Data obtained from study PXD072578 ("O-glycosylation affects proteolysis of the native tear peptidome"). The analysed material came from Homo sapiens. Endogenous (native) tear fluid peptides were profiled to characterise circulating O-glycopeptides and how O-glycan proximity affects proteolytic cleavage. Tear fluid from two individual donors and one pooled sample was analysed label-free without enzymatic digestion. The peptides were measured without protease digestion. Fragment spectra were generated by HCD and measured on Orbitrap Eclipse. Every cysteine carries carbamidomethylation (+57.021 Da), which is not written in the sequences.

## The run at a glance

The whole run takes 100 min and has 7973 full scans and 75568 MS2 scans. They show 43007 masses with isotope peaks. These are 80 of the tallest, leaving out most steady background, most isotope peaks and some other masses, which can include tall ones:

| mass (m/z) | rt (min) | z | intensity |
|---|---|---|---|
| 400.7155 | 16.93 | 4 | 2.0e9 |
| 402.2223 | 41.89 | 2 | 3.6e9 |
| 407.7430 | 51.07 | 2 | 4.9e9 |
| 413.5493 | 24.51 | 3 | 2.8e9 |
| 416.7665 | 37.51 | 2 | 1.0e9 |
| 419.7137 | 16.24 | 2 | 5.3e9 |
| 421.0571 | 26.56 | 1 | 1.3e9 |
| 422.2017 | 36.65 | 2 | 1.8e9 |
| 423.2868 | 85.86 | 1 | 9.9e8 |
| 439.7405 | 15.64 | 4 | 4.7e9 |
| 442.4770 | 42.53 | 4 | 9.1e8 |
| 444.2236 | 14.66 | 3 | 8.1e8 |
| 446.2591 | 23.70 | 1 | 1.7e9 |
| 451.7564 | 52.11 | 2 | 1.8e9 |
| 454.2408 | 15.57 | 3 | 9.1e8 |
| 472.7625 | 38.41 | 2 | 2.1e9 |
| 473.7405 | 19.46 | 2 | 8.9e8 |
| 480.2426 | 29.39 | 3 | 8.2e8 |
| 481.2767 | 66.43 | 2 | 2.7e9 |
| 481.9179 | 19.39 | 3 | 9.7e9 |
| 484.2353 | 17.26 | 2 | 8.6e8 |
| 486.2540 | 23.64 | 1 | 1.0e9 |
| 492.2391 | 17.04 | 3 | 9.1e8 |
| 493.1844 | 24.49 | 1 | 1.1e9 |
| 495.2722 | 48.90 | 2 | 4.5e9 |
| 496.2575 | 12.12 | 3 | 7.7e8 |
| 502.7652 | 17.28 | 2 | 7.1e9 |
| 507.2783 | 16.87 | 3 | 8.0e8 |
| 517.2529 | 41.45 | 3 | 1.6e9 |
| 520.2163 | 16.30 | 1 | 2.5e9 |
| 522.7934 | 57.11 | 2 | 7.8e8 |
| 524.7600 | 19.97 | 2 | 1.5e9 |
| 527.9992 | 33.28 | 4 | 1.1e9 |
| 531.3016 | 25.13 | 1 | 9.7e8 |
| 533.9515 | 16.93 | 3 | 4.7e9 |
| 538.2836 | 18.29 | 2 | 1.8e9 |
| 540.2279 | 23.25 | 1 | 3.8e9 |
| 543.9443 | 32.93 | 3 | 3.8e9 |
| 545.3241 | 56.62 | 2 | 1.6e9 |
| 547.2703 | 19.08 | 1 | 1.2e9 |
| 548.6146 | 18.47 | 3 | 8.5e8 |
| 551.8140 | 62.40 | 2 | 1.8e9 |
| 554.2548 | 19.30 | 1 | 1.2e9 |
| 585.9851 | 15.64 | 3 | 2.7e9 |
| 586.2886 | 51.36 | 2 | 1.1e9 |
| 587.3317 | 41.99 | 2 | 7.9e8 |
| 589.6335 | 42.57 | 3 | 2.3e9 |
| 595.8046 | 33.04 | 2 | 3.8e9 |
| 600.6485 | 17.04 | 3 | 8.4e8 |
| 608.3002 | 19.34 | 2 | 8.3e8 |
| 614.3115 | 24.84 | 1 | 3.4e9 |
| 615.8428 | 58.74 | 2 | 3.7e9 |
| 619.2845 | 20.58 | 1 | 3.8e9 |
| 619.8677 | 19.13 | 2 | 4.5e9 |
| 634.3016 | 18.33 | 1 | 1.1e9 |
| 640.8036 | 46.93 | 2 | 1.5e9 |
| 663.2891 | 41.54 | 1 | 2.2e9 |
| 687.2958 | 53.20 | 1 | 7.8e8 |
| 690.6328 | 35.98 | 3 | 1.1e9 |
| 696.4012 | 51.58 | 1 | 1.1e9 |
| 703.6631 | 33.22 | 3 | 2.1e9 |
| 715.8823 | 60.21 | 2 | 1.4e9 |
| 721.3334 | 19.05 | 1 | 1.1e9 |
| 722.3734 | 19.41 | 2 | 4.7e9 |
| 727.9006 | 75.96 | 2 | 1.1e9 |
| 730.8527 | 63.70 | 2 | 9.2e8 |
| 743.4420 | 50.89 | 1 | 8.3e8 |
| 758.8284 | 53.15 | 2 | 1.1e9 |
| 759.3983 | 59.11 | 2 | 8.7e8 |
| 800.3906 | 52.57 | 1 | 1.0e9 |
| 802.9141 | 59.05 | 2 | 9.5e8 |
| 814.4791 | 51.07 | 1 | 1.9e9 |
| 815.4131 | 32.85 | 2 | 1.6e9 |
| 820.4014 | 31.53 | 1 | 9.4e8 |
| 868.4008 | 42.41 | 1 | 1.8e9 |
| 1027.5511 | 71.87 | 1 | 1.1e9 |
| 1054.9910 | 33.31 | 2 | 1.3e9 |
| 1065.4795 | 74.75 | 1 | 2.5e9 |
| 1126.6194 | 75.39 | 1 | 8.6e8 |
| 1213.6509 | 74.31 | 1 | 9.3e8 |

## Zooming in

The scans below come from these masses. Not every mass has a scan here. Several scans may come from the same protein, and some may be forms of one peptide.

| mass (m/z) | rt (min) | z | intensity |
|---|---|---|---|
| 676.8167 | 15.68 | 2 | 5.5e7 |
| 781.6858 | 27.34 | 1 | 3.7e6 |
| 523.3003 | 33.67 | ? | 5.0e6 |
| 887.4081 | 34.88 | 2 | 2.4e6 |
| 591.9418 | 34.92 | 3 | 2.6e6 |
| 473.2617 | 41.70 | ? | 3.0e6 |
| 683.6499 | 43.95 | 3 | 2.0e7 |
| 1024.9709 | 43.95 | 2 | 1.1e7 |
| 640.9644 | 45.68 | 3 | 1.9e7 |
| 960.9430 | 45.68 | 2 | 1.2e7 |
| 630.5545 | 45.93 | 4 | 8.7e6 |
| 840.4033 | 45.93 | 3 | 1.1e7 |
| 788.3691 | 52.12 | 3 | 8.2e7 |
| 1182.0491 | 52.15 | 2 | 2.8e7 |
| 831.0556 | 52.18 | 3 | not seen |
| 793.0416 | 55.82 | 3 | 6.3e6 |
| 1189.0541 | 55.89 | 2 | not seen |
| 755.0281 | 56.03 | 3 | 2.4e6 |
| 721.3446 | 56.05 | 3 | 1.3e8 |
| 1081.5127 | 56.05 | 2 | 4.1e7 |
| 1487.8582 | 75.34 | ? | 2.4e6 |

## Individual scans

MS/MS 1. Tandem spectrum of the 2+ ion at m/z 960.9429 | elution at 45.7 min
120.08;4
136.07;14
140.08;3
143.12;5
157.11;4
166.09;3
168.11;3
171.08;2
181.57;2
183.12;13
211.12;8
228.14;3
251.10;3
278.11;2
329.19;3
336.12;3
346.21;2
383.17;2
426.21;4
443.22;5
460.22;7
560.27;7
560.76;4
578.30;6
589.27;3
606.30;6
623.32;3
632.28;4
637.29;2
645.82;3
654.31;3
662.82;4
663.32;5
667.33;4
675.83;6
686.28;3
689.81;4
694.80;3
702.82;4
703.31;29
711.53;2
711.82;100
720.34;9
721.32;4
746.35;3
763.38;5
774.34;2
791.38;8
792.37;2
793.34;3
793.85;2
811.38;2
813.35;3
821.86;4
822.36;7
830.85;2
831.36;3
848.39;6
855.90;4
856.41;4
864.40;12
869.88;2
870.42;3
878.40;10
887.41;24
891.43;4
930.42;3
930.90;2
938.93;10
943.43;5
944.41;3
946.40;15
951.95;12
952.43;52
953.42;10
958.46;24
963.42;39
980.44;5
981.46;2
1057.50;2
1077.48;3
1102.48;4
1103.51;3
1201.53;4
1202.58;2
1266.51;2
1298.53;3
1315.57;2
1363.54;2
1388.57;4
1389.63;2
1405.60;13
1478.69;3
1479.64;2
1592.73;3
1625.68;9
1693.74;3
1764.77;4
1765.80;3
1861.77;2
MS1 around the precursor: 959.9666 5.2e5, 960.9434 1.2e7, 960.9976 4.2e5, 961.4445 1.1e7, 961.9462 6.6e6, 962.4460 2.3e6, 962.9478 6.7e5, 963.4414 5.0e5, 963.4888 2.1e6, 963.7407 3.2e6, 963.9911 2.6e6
Ions assigned:
mz,ion
166.09,y1 +F
958.46,y8
1201.53,y11 +AGD
1315.57,y12 +N
1693.74,y15 +TNY
1764.77,y16 +A
228.14,b2 +RA
329.19,b3 +T
606.30,b5 +NY
720.34,b6 +N
791.38,b7 +A
848.39,b8 +G
963.42,b9 +D
560.27,b10^2+ +R
654.31,b12^2+ +ST
711.82,b13^2+ +D
793.34,b14^2+ +Y
821.86,b15^2+ +G
878.40,b16^2+ +I
1298.53,y12-17
211.12,b2-17
426.21,b4-17
589.27,b5-17
703.31,b6-17
774.34,b7-17
831.36,b8-17
946.40,b9-17
1102.48,b10-17
1405.60,b13-17
702.82,b13-18^2+
1625.68,b15-17
813.35,b15-17^2+
869.88,b16-17^2+
578.30,a5
763.38,a7
951.95,prec-18^2+
952.43,prec-17^2+
278.11,int(NY)
336.12,int(DYG)
120.08,imm F
136.07,imm Y
822.36,b15^2+ isotope
Sequence: RATNYNAGDRSTDYGIF [99%]
Source protein: Lysozyme C (LYZ, P61626)

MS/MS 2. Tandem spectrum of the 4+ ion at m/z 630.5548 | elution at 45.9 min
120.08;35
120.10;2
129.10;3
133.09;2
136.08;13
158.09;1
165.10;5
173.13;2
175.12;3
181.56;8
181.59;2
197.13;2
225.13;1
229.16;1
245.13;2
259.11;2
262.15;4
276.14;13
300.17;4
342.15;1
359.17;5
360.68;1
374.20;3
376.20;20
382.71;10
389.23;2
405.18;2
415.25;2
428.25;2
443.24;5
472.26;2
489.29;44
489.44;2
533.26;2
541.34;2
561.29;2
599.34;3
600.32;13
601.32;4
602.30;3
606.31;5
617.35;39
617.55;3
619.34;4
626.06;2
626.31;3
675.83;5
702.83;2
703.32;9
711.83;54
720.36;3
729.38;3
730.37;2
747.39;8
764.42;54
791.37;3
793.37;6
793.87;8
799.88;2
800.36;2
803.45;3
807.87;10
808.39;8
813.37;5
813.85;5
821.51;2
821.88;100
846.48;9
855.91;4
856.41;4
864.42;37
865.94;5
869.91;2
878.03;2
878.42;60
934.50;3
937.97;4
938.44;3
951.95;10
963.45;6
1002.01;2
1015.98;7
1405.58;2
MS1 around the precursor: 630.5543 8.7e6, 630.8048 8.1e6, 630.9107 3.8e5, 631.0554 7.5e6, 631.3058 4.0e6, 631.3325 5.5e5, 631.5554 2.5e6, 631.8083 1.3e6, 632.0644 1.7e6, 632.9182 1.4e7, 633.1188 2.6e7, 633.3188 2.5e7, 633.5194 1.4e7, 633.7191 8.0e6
Against scan 1, this peptide measures about 598.32 Da heavier. The peaks in common include scan 1's b5, b13^2+, b15^2+ and b16^2+. Shifted by that mass: scan 1's y1 to 764.42 (y6 here).
Ions assigned:
mz,ion
175.12,y1 +R
262.15,y2 +S
376.20,y3 +N
489.29,y4 +I
617.35,y5 +Q
764.42,y6 +F
382.71,y6^2+
165.10,b3^2+ +RAT
443.24,b4 +N
606.31,b5 +Y
720.36,b6 +N
360.68,b6^2+
963.45,b9 +AGD
711.83,b13^2+
793.37,b14^2+ +Y
821.88,b15^2+ +G
878.42,b16^2+ +I
951.95,b17^2+ +F
1015.98,b18^2+ +Q
158.09,y1-17
245.13,y2-17
359.17,y3-17
472.26,y4-17
599.34,y5-18
600.32,y5-17
300.17,y5-18^2+
747.39,y6-17
374.20,y6-17^2+
856.41,y15-17^2+
703.32,b6-17
702.83,b13-18^2+
813.37,b15-17^2+
869.91,b16-17^2+
626.06,prec-18^4+
626.31,prec-17^4+
276.14,int(FQ)
389.23,int(IFQ)
120.08,imm F
136.08,imm Y
793.87,b14^2+ isotope
Sequence: RATNYNAGDRSTDYGIFQINSR [99%]
Source protein: Lysozyme C (LYZ, P61626)

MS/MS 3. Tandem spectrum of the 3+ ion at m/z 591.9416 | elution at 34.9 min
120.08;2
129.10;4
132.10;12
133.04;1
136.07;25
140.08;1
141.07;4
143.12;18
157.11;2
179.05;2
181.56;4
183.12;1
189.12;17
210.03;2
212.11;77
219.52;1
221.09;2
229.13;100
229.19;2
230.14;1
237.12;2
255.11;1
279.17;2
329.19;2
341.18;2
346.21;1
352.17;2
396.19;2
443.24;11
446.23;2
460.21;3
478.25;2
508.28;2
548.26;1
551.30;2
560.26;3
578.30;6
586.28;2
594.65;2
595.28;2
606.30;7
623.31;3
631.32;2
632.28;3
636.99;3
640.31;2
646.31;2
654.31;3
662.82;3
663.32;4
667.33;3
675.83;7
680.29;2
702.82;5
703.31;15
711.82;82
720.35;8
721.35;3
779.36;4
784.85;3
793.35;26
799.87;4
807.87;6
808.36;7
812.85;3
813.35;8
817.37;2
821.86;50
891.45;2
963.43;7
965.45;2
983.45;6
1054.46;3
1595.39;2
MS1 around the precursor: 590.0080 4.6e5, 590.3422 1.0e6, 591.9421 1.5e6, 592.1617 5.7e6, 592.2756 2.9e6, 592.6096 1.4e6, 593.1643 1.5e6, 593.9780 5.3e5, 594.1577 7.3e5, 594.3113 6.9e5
Compared with scan 1, the neutral mass is about 147.07 Da lighter. The peaks in common include scan 1's b5, b6, b9, b10^2+, b12^2+, b13^2+, b14^2+ and b15^2+. Shifted by that mass: scan 1's y11 to 1054.46 (y10 here).
Ions assigned:
mz,ion
132.10,y1 +I
189.12,y2 +G
983.45,y9
1054.46,y10 +A
329.19,b3 +RAT
443.24,b4 +N
606.30,b5 +Y
720.35,b6 +N
396.19,b7^2+ +A
963.43,b9 +GD
560.26,b10^2+ +R
654.31,b12^2+ +ST
711.82,b13^2+ +D
793.35,b14^2+ +Y
821.86,b15^2+ +G
703.31,b6-17
595.28,b11-17^2+
702.82,b13-18^2+
784.85,b14-17^2+
812.85,b15-18^2+
813.35,b15-17^2+
221.09,int(YG)
460.21,int(DRST)
136.07,imm Y
Sequence: RATNYNAGDRSTDYGI [99%]
Source protein: Lysozyme C (LYZ, P61626)

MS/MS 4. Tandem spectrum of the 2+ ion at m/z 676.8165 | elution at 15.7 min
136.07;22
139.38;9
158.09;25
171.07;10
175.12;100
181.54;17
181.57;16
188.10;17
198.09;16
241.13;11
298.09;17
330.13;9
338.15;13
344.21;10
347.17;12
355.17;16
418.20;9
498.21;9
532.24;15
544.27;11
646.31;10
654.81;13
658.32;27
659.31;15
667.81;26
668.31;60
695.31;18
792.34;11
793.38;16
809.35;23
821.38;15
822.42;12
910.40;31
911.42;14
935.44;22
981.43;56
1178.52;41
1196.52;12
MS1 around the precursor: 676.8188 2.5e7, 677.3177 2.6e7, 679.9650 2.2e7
Ions assigned:
mz,ion
175.12,y1 +R
347.17,y3 +GD
418.20,y4 +A
532.24,y5 +N
695.31,y6 +Y
809.35,y7 +N
910.40,y8 +T
981.43,y9 +A
544.27,b5
658.32,b6 +N
821.38,b7 +Y
935.44,b8 +N
1178.52,b11 +AGD
158.09,y1-17
198.09,b2-18
355.17,b3-17
188.10,a2
344.21,a3
793.38,a7
667.81,prec-18^2+
668.31,prec-17^2+
136.07,imm Y
Sequence: NTRATNYNAGDR [99%]
Source protein: Lysozyme C (LYZ, P61626)

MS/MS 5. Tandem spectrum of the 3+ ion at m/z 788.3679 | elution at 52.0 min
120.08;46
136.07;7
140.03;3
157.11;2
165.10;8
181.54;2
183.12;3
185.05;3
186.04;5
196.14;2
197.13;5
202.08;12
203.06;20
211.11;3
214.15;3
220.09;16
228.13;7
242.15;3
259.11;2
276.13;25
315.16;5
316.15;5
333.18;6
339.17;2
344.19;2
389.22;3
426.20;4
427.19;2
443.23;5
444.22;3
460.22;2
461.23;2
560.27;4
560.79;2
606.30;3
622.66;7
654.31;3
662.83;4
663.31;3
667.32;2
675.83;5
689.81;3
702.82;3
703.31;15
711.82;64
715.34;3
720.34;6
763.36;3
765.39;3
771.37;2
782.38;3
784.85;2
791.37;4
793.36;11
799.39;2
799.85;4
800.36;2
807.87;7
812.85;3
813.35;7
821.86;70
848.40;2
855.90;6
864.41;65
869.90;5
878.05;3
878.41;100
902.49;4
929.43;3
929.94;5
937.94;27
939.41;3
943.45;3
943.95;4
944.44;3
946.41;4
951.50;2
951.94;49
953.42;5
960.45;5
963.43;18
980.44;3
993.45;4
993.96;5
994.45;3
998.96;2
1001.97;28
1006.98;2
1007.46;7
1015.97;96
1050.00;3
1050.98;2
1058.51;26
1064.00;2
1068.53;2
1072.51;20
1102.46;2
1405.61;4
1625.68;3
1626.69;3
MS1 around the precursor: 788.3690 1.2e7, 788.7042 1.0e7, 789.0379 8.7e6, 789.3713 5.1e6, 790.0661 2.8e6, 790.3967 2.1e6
Compared with scan 2, the neutral mass is about 156.11 Da lighter. The peaks in common include scan 2's b5, b9, b13^2+, b14^2+, b15^2+, b16^2+, b17^2+ and b18^2+. Moved by the same mass: scan 2's y3 to 220.09 (y2 here), y4 to 333.18 (y3 here), y5 to 461.23 (y4 here).
Ions assigned:
mz,ion
220.09,y2 +NS
333.18,y3 +I
461.23,y4 +Q
165.10,b3^2+ +RAT
606.30,b5 +NY
720.34,b6 +N
791.37,b7 +A
848.40,b8 +G
963.43,b9 +D
560.27,b10^2+ +R
654.31,b12^2+ +ST
711.82,b13^2+ +D
793.36,b14^2+ +Y
821.86,b15^2+ +G
878.41,b16^2+ +I
951.94,b17^2+ +F
1015.97,b18^2+ +Q
1072.51,b19^2+ +I
202.08,y2-18
203.06,y2-17
315.16,y3-18
316.15,y3-17
443.23,y4-18
426.20,b4-17
703.31,b6-17
946.41,b9-17
1405.61,b13-17
702.82,b13-18^2+
784.85,b14-17^2+
1625.68,b15-17
812.85,b15-18^2+
813.35,b15-17^2+
869.90,b16-17^2+
1006.98,b18-18^2+
1007.46,b18-17^2+
1064.00,b19-17^2+
782.38,prec-18^3+
214.15,int(QI-28)
228.13,int(IN)
242.15,int(QI)
276.13,int(FQ)
389.22,int(IFQ)
120.08,imm F
136.07,imm Y
1626.69,b15-17 isotope
Sequence: RATNYNAGDRSTDYGIFQINS [99%]
Source protein: Lysozyme C (LYZ, P61626)

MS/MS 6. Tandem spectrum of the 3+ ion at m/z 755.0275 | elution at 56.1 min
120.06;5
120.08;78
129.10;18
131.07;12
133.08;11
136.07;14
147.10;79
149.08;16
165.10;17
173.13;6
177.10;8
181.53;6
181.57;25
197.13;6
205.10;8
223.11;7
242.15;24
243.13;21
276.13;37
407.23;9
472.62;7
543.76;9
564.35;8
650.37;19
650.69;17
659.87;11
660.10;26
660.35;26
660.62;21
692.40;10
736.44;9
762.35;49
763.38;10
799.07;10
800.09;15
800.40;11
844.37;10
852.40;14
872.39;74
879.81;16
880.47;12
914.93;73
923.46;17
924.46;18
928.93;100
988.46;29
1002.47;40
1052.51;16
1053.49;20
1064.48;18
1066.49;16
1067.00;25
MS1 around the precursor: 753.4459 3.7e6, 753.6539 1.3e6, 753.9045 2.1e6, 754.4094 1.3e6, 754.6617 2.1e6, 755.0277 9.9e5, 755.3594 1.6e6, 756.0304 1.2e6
Ions assigned:
mz,ion
407.23,y3 +FQI
165.10,b3^2+ +TRA
1064.48,b10
762.35,b14^2+
872.39,b16^2+ +YG
928.93,b17^2+ +I
1002.47,b18^2+ +F
1066.49,b19^2+ +Q
243.13,y2-17
120.08,imm F
136.07,imm Y
Sequence: TRATNYNAGDRSTDYGIFQI [90%]
Source protein: Lysozyme C (LYZ, P61626)

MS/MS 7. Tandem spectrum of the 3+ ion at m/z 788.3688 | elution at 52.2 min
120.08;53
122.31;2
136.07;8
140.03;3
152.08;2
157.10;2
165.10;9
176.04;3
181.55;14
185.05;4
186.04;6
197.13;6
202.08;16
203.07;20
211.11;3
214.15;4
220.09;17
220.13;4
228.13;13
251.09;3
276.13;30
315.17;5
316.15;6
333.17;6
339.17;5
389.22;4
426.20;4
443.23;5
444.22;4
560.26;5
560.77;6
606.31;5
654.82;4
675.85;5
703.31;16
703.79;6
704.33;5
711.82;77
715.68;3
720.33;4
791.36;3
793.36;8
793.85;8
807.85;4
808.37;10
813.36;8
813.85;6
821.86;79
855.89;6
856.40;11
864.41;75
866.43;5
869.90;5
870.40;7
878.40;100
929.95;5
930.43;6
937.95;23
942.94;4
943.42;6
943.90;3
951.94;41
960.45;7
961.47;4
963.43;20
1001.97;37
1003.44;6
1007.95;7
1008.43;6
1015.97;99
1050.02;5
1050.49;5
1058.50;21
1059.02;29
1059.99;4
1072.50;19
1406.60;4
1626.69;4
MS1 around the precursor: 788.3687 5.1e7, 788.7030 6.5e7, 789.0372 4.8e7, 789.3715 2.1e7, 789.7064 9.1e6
Same precursor as scan 5 and at about the same time. Recurring here: that scan's b14^2+, b15^2+, b16^2+, b17^2+, b18^2+, b19^2+, y2 and y3.
Ions assigned:
mz,ion
220.09,y2 +NS
333.17,y3 +I
165.10,b3^2+ +RAT
443.23,b4 +N
606.31,b5 +Y
720.33,b6 +N
963.43,b9 +AGD
560.26,b10^2+ +R
711.82,b13^2+ +STD
793.36,b14^2+ +Y
821.86,b15^2+ +G
878.40,b16^2+ +I
951.94,b17^2+ +F
1015.97,b18^2+ +Q
1072.50,b19^2+ +I
202.08,y2-18
203.07,y2-17
315.17,y3-18
316.15,y3-17
870.40,y16-18^2+
1059.99,y19-17^2+
703.31,b6-17
813.36,b15-17^2+
869.90,b16-17^2+
942.94,b17-18^2+
943.42,b17-17^2+
228.13,int(IN)
276.13,int(FQ)
389.22,int(IFQ)
120.08,imm F
136.07,imm Y
560.77,b10^2+ isotope
Sequence: RATNYNAGDRSTDYGIFQINS [99%]
Source protein: Lysozyme C (LYZ, P61626)

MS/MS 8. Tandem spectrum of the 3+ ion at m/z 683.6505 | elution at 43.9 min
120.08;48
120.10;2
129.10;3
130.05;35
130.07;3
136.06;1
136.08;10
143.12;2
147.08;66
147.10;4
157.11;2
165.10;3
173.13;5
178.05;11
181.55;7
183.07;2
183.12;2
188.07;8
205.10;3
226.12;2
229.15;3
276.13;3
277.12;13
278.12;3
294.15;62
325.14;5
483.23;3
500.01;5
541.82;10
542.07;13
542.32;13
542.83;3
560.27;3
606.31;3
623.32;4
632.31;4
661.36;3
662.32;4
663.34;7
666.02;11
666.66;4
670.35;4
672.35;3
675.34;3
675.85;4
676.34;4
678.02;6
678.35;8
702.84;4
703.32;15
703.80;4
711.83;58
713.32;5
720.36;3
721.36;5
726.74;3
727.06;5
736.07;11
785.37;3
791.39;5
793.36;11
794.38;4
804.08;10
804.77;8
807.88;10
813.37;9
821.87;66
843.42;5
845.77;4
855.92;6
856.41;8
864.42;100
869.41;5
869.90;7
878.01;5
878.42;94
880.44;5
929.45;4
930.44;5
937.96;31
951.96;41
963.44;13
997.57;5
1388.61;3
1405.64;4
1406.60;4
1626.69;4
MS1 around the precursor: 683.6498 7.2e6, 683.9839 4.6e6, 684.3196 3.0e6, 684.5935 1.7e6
Against scan 1, this peptide measures about 128.06 Da heavier. Recurring here: scan 1's b5, b7, b9, b10^2+, b13^2+, b14^2+, b15^2+ and b16^2+. Shifted by that mass: scan 1's y1 to 294.15 (y2 here).
Ions assigned:
mz,ion
147.08,y1 +Q
294.15,y2 +F
930.44,y8
165.10,b3^2+ +RAT
606.31,b5 +NY
720.36,b6 +N
791.39,b7 +A
963.44,b9 +GD
560.27,b10^2+ +R
711.83,b13^2+ +STD
793.36,b14^2+ +Y
821.87,b15^2+ +G
878.42,b16^2+ +I
951.96,b17^2+ +F
130.05,y1-17
277.12,y2-17
713.32,y13-18^2+
703.32,b6-17
1405.64,b13-17
813.37,b15-17^2+
869.41,b16-18^2+
869.90,b16-17^2+
120.08,imm F
136.08,imm Y
Sequence: RATNYNAGDRSTDYGIFQ [99%]
Source protein: Lysozyme C (LYZ, P61626)

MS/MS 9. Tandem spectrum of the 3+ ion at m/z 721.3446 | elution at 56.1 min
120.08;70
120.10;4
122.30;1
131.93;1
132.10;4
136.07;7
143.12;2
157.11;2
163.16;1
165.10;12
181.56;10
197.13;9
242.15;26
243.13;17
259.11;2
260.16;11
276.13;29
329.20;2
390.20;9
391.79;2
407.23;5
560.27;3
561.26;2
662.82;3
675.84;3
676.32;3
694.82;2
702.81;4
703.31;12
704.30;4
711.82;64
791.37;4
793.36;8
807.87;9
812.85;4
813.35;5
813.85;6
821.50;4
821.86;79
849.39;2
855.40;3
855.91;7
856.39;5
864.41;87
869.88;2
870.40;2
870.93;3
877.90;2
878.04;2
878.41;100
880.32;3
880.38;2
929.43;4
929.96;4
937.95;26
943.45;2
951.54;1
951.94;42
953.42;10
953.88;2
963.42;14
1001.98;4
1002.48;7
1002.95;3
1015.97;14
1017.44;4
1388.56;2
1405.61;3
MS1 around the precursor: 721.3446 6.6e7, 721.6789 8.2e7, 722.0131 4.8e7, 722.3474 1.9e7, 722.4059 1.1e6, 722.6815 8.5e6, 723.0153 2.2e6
Compared with scan 6, the neutral mass is about 101.05 Da lighter. Recurring here: scan 6's y3. Moved by the same mass, divided by the ion's charge: scan 6's b10 to 963.42 (b9 here), b14^2+ to 711.82 (b13^2+ here), b16^2+ to 821.86 (b15^2+ here), b17^2+ to 878.41 (b16^2+ here), b18^2+ to 951.94 (b17^2+ here).
Ions assigned:
mz,ion
132.10,y1 +I
260.16,y2 +Q
407.23,y3 +F
165.10,b3^2+ +RAT
791.37,b7
963.42,b9 +GD
560.27,b10^2+ +R
711.82,b13^2+ +STD
793.36,b14^2+ +Y
821.86,b15^2+ +G
878.41,b16^2+ +I
951.94,b17^2+ +F
1015.97,b18^2+ +Q
242.15,y2-18
243.13,y2-17
390.20,y3-17
703.31,b6-17
1405.61,b13-17
702.81,b13-18^2+
812.85,b15-18^2+
813.35,b15-17^2+
869.88,b16-17^2+
276.13,int(FQ)
120.08,imm F
136.07,imm Y
813.85,b15-17^2+ isotope
Sequence: RATNYNAGDRSTDYGIFQI [99%]
Source protein: Lysozyme C (LYZ, P61626)

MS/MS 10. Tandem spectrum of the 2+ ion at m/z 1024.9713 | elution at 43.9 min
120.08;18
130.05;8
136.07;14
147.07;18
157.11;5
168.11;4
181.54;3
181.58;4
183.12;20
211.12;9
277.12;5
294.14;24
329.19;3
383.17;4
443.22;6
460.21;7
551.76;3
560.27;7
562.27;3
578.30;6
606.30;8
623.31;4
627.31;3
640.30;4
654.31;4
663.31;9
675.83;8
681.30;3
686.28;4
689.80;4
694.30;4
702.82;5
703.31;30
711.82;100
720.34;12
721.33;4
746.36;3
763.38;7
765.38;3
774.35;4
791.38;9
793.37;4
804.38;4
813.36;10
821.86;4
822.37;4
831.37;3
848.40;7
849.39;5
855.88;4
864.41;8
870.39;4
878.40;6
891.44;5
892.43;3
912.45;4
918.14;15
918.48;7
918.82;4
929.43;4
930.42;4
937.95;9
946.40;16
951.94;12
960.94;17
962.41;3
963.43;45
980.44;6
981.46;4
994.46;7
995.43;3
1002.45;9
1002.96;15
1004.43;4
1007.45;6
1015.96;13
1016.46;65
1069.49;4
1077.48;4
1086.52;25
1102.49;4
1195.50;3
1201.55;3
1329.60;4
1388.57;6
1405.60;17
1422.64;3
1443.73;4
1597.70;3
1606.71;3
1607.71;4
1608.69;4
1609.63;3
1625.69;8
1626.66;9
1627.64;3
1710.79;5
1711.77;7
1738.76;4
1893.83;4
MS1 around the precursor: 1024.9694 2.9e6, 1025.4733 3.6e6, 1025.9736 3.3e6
The same neutral mass as scan 8, in a different charge state and at about the same time. Shared peaks include scan 8's b10^2+, b13^2+, b15^2+, b16^2+, b17^2+, y1, y2 and y8.
Ions assigned:
mz,ion
147.07,y1 +Q
294.14,y2 +F
627.31,y5 +YGI
930.42,y8 +STD
1086.52,y9 +R
1201.55,y10 +D
1329.60,y12 +AG
1606.71,y14 +YN
329.19,b3 +RAT
606.30,b5 +NY
720.34,b6 +N
791.38,b7 +A
848.40,b8 +G
963.43,b9 +D
560.27,b10^2+ +R
654.31,b12^2+ +ST
1422.64,b13 +D
711.82,b13^2+
821.86,b15^2+ +YG
878.40,b16^2+ +I
951.94,b17^2+ +F
130.05,y1-17
277.12,y2-17
1069.49,y9-17
211.12,b2-17
703.31,b6-17
774.35,b7-17
831.37,b8-17
946.40,b9-17
1102.49,b10-17
551.76,b10-17^2+
1405.60,b13-17
702.82,b13-18^2+
1625.69,b15-17
813.36,b15-17^2+
1738.76,b16-17
763.38,a7
1015.96,prec-18^2+
1016.46,prec-17^2+
460.21,int(DRST)
120.08,imm F
136.07,imm Y
1607.71,y14 isotope
Sequence: RATNYNAGDRSTDYGIFQ [99%]
Source protein: Lysozyme C (LYZ, P61626)

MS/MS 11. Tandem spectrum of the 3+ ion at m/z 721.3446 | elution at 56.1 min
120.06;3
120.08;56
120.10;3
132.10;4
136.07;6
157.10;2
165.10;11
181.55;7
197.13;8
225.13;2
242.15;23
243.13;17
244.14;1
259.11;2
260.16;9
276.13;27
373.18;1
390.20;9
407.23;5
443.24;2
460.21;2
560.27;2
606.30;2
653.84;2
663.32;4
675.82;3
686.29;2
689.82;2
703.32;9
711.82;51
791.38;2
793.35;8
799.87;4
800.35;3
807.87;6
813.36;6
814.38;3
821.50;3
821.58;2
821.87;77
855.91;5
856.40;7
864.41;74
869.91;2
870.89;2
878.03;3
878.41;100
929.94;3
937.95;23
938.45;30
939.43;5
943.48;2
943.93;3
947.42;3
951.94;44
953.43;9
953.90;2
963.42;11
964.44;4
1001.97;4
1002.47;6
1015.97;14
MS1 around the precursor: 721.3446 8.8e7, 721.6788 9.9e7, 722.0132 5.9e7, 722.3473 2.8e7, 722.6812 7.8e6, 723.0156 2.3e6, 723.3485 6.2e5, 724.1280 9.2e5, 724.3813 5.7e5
Same precursor as scan 9 and at about the same time. Shared peaks include scan 9's b14^2+, b15^2+, b16^2+, b17^2+, b18^2+, y1, y2 and y3.
Ions assigned:
mz,ion
132.10,y1 +I
260.16,y2 +Q
407.23,y3 +F
165.10,b3^2+ +RAT
443.24,b4 +N
606.30,b5 +Y
791.38,b7 +NA
963.42,b9 +GD
560.27,b10^2+ +R
711.82,b13^2+ +STD
793.35,b14^2+ +Y
821.87,b15^2+ +G
878.41,b16^2+ +I
951.94,b17^2+ +F
1015.97,b18^2+ +Q
242.15,y2-18
243.13,y2-17
390.20,y3-17
703.32,b6-17
813.36,b15-17^2+
244.14,int(RS)
276.13,int(FQ)
460.21,int(DRST)
120.08,imm F
136.07,imm Y
Sequence: RATNYNAGDRSTDYGIFQI [99%]
Source protein: Lysozyme C (LYZ, P61626)

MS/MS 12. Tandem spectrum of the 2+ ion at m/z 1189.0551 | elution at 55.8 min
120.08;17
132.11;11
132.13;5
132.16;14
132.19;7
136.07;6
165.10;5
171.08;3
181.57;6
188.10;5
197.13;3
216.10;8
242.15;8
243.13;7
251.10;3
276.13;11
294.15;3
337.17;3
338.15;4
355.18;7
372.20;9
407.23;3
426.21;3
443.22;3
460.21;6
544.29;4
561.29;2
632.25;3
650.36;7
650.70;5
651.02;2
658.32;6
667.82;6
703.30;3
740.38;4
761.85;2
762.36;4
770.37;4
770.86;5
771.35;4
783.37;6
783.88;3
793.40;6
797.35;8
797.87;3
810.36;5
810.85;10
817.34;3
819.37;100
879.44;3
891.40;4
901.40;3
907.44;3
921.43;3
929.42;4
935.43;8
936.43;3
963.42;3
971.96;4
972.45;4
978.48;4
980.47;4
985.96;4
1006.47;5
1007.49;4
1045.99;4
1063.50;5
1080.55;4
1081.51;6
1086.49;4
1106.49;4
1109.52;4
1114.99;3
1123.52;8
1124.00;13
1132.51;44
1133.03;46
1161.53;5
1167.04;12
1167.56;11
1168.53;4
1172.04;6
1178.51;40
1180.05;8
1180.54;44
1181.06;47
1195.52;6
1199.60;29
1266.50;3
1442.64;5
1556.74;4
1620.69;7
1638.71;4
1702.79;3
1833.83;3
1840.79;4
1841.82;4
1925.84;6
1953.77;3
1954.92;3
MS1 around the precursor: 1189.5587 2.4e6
Against scan 6, the neutral mass is about 114.03 Da heavier. Shared peaks include that scan's y3. Moved by the same mass, divided by the ion's charge: that scan's b10 to 1178.51 (b11 here), b14^2+ to 819.37 (b15^2+ here), b16^2+ to 929.42 (b17^2+ here), b17^2+ to 985.96 (b18^2+ here), b19^2+ to 1123.52 (b20^2+ here).
Ions assigned:
mz,ion
407.23,y3 +FQI
740.38,y6 +YGI
1199.60,y10
1556.74,y14
1833.83,y16 +NY
1081.51,y19^2+ +RAT
216.10,b2 +NT
372.20,b3 +R
544.29,b5 +AT
658.32,b6 +N
935.43,b8 +YN
1006.47,b9 +A
1063.50,b10 +G
1178.51,b11 +D
667.82,b12^2+ +R
761.85,b14^2+ +ST
819.37,b15^2+ +D
929.42,b17^2+ +YG
985.96,b18^2+ +I
1123.52,b20^2+ +FQ
242.15,y2-18
243.13,y2-17
770.37,y14-17^2+
1702.79,y15-17
355.18,b3-17
426.21,b4-17
1620.69,b15-17
810.36,b15-18^2+
810.85,b15-17^2+
1840.79,b17-17
1114.99,b20-17^2+
188.10,a2
907.44,a8
978.48,a9
1180.05,prec-18^2+
1180.54,prec-17^2+
276.13,int(FQ)
460.21,int(DRST)
120.08,imm F
136.07,imm Y
762.36,b14^2+ isotope
Sequence: NTRATNYNAGDRSTDYGIFQI [99%]
Source protein: Lysozyme C (LYZ, P61626)

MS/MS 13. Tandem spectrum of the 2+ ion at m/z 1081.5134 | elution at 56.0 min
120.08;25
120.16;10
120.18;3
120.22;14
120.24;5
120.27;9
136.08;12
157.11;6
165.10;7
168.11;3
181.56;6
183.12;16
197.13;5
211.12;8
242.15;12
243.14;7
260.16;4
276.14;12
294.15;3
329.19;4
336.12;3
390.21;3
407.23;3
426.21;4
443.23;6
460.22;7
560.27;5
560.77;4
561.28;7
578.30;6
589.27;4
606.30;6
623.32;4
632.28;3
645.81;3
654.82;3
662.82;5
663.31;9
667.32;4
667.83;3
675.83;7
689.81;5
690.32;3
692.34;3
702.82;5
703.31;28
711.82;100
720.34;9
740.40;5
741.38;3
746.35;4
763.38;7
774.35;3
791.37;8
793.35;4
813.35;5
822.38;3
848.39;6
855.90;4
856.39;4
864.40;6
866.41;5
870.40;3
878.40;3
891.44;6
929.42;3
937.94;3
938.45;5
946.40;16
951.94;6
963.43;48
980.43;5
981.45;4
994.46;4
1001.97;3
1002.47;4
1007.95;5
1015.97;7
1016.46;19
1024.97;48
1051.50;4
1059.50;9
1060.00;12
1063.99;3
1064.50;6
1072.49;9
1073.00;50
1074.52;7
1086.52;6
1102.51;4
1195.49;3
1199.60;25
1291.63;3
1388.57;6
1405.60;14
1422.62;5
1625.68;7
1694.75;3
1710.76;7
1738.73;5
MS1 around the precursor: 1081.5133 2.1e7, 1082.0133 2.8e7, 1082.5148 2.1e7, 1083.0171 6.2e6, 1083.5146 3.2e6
Same neutral mass as scan 9, in a different charge state and at about the same time. The peaks in common include that scan's b10^2+, b13^2+, b14^2+, b16^2+, b17^2+, b18^2+, y2 and y3.
Ions assigned:
mz,ion
260.16,y2 +QI
407.23,y3 +F
740.40,y6 +YGI
1199.60,y10
329.19,b3 +RAT
443.23,b4 +N
606.30,b5 +Y
720.34,b6 +N
791.37,b7 +A
848.39,b8 +G
963.43,b9 +D
560.27,b10^2+ +R
1422.62,b13 +STD
711.82,b13^2+
793.35,b14^2+ +Y
878.40,b16^2+ +GI
951.94,b17^2+ +F
1015.97,b18^2+ +Q
242.15,y2-18
243.14,y2-17
390.21,y3-17
938.45,y8-18
994.46,y18-18^2+
211.12,b2-17
426.21,b4-17
589.27,b5-17
703.31,b6-17
774.35,b7-17
946.40,b9-17
1102.51,b10-17
645.81,b12-17^2+
1405.60,b13-17
702.82,b13-18^2+
1625.68,b15-17
813.35,b15-17^2+
578.30,a5
763.38,a7
1072.49,prec-18^2+
1073.00,prec-17^2+
276.14,int(FQ)
336.12,int(DYG)
460.22,int(DRST)
120.08,imm F
136.08,imm Y
Sequence: RATNYNAGDRSTDYGIFQI [99%]
Source protein: Lysozyme C (LYZ, P61626)

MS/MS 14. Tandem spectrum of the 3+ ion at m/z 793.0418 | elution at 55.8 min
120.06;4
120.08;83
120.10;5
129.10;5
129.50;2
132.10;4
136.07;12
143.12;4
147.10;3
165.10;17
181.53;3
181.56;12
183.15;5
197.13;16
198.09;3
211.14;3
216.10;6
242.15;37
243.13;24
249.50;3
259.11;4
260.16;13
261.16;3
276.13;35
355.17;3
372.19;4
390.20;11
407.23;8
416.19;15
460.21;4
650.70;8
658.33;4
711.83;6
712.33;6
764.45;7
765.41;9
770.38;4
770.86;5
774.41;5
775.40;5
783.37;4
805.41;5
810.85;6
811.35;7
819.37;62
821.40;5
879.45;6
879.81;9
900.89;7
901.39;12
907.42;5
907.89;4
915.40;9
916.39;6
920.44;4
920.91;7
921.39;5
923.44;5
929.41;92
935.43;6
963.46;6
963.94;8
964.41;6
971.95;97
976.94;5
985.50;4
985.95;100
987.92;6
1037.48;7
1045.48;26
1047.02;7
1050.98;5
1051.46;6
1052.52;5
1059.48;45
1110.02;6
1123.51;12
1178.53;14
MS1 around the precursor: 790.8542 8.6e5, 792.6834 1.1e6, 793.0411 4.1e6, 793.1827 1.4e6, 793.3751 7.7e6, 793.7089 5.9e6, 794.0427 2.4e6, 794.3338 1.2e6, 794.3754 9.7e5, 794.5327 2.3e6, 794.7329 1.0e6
Same neutral mass as scan 12, in a different charge state and at about the same time. Recurring here: that scan's b6, b8, b11, b15^2+, b17^2+, b18^2+, b20^2+ and y3.
Ions assigned:
mz,ion
132.10,y1 +I
260.16,y2 +Q
407.23,y3 +F
216.10,b2 +NT
372.19,b3 +R
658.33,b6 +ATN
821.40,b7 +Y
935.43,b8 +N
1178.53,b11 +AGD
819.37,b15^2+
900.89,b16^2+ +Y
929.41,b17^2+ +G
985.95,b18^2+ +I
1059.48,b19^2+ +F
1123.51,b20^2+ +Q
242.15,y2-18
243.13,y2-17
390.20,y3-17
198.09,b2-18
355.17,b3-17
1045.48,b10-18
810.85,b15-17^2+
920.91,b17-17^2+
976.94,b18-18^2+
1050.98,b19-17^2+
276.13,int(FQ)
120.08,imm F
136.07,imm Y
811.35,b15-17^2+ isotope
901.39,b16^2+ isotope
Sequence: NTRATNYNAGDRSTDYGIFQI [99%]
Source protein: Lysozyme C (LYZ, P61626)

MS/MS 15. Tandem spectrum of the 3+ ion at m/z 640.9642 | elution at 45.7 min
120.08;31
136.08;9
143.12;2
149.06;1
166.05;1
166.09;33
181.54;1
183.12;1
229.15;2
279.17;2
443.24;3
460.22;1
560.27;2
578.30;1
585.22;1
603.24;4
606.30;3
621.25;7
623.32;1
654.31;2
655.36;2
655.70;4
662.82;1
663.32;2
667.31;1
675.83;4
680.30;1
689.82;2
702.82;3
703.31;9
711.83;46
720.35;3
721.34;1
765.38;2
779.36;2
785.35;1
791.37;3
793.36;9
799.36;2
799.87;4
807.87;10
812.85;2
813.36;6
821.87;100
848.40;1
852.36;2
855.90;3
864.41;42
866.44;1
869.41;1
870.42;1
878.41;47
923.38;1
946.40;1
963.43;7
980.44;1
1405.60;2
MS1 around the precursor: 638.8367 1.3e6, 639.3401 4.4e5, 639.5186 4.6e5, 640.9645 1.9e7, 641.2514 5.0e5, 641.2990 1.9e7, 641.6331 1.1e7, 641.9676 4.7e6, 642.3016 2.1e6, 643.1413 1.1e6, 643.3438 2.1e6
The same neutral mass as scan 1, in a different charge state and at about the same time. Shared peaks include that scan's b9, b10^2+, b12^2+, b13^2+, b14^2+, b15^2+, b16^2+ and y1.
Ions assigned:
mz,ion
166.09,y1 +F
279.17,y2 +I
443.24,b4
606.30,b5 +Y
720.35,b6 +N
791.37,b7 +A
848.40,b8 +G
963.43,b9 +D
560.27,b10^2+ +R
654.31,b12^2+ +ST
711.83,b13^2+ +D
793.36,b14^2+ +Y
821.87,b15^2+ +G
878.41,b16^2+ +I
703.31,b6-17
946.40,b9-17
1405.60,b13-17
702.82,b13-18^2+
812.85,b15-18^2+
813.36,b15-17^2+
869.41,b16-18^2+
578.30,a5
460.22,int(DRST)
120.08,imm F
136.08,imm Y
Sequence: RATNYNAGDRSTDYGIF [99%]
Source protein: Lysozyme C (LYZ, P61626)

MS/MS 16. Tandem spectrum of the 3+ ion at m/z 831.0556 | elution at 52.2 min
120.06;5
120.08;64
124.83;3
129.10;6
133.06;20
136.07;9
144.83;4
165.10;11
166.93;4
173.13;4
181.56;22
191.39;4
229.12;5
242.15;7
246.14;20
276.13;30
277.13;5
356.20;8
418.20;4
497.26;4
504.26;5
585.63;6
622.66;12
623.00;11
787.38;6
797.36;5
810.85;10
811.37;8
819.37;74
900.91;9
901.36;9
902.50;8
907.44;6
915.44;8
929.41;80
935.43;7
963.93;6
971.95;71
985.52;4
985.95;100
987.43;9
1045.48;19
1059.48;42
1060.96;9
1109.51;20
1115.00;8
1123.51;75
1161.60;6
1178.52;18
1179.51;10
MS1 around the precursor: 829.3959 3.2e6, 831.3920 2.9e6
Against scan 14, the neutral mass is about 114.04 Da heavier. The peaks in common include scan 14's b8, b11, b15^2+, b17^2+, b18^2+, b19^2+ and b20^2+. Moved by the same mass: scan 14's y1 to 246.14 (y2 here).
Ions assigned:
mz,ion
133.06,y1 +N
246.14,y2 +I
935.43,b8
1178.52,b11 +AGD
819.37,b15^2+
900.91,b16^2+ +Y
929.41,b17^2+ +G
985.95,b18^2+ +I
1059.48,b19^2+ +F
1123.51,b20^2+ +Q
229.12,y2-17
1045.48,b10-18
810.85,b15-17^2+
1115.00,b20-17^2+
907.44,a8
242.15,int(QI)
276.13,int(FQ)
120.08,imm F
136.07,imm Y
Sequence: NTRATNYNAGDRSTDYGIFQIN [90%]
Source protein: Lysozyme C (LYZ, P61626)

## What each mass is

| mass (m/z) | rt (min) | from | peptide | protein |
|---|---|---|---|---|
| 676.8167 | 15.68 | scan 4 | NTRATNYNAGDR | LYZ |
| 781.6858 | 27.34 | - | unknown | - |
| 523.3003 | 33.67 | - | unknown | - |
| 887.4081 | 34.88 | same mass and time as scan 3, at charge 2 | RATNYNAGDRSTDYGI | LYZ |
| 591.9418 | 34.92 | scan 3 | RATNYNAGDRSTDYGI | LYZ |
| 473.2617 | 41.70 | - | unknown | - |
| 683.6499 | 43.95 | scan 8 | RATNYNAGDRSTDYGIFQ | LYZ |
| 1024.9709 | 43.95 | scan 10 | RATNYNAGDRSTDYGIFQ | LYZ |
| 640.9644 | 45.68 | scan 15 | RATNYNAGDRSTDYGIF | LYZ |
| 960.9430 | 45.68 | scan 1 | RATNYNAGDRSTDYGIF | LYZ |
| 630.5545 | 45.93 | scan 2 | RATNYNAGDRSTDYGIFQINSR | LYZ |
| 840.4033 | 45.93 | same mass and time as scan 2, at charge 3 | RATNYNAGDRSTDYGIFQINSR | LYZ |
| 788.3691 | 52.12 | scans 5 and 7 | RATNYNAGDRSTDYGIFQINS | LYZ |
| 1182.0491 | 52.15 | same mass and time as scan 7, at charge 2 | RATNYNAGDRSTDYGIFQINS | LYZ |
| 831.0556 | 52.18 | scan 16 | NTRATNYNAGDRSTDYGIFQIN | LYZ |
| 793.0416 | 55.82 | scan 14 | NTRATNYNAGDRSTDYGIFQI | LYZ |
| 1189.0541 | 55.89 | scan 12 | NTRATNYNAGDRSTDYGIFQI | LYZ |
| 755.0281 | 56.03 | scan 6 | TRATNYNAGDRSTDYGIFQI | LYZ |
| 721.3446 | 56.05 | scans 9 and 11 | RATNYNAGDRSTDYGIFQI | LYZ |
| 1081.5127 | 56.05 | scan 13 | RATNYNAGDRSTDYGIFQI | LYZ |
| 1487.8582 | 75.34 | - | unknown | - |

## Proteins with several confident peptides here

- Scans 1, 2, 3, 4, 5, 6, 7, 8, 9, 10, 11, 12, 13, 14, 15 and 16: 10 peptides of Lysozyme C (LYZ, P61626). These scans cover residues 57-80 of its 148 residues.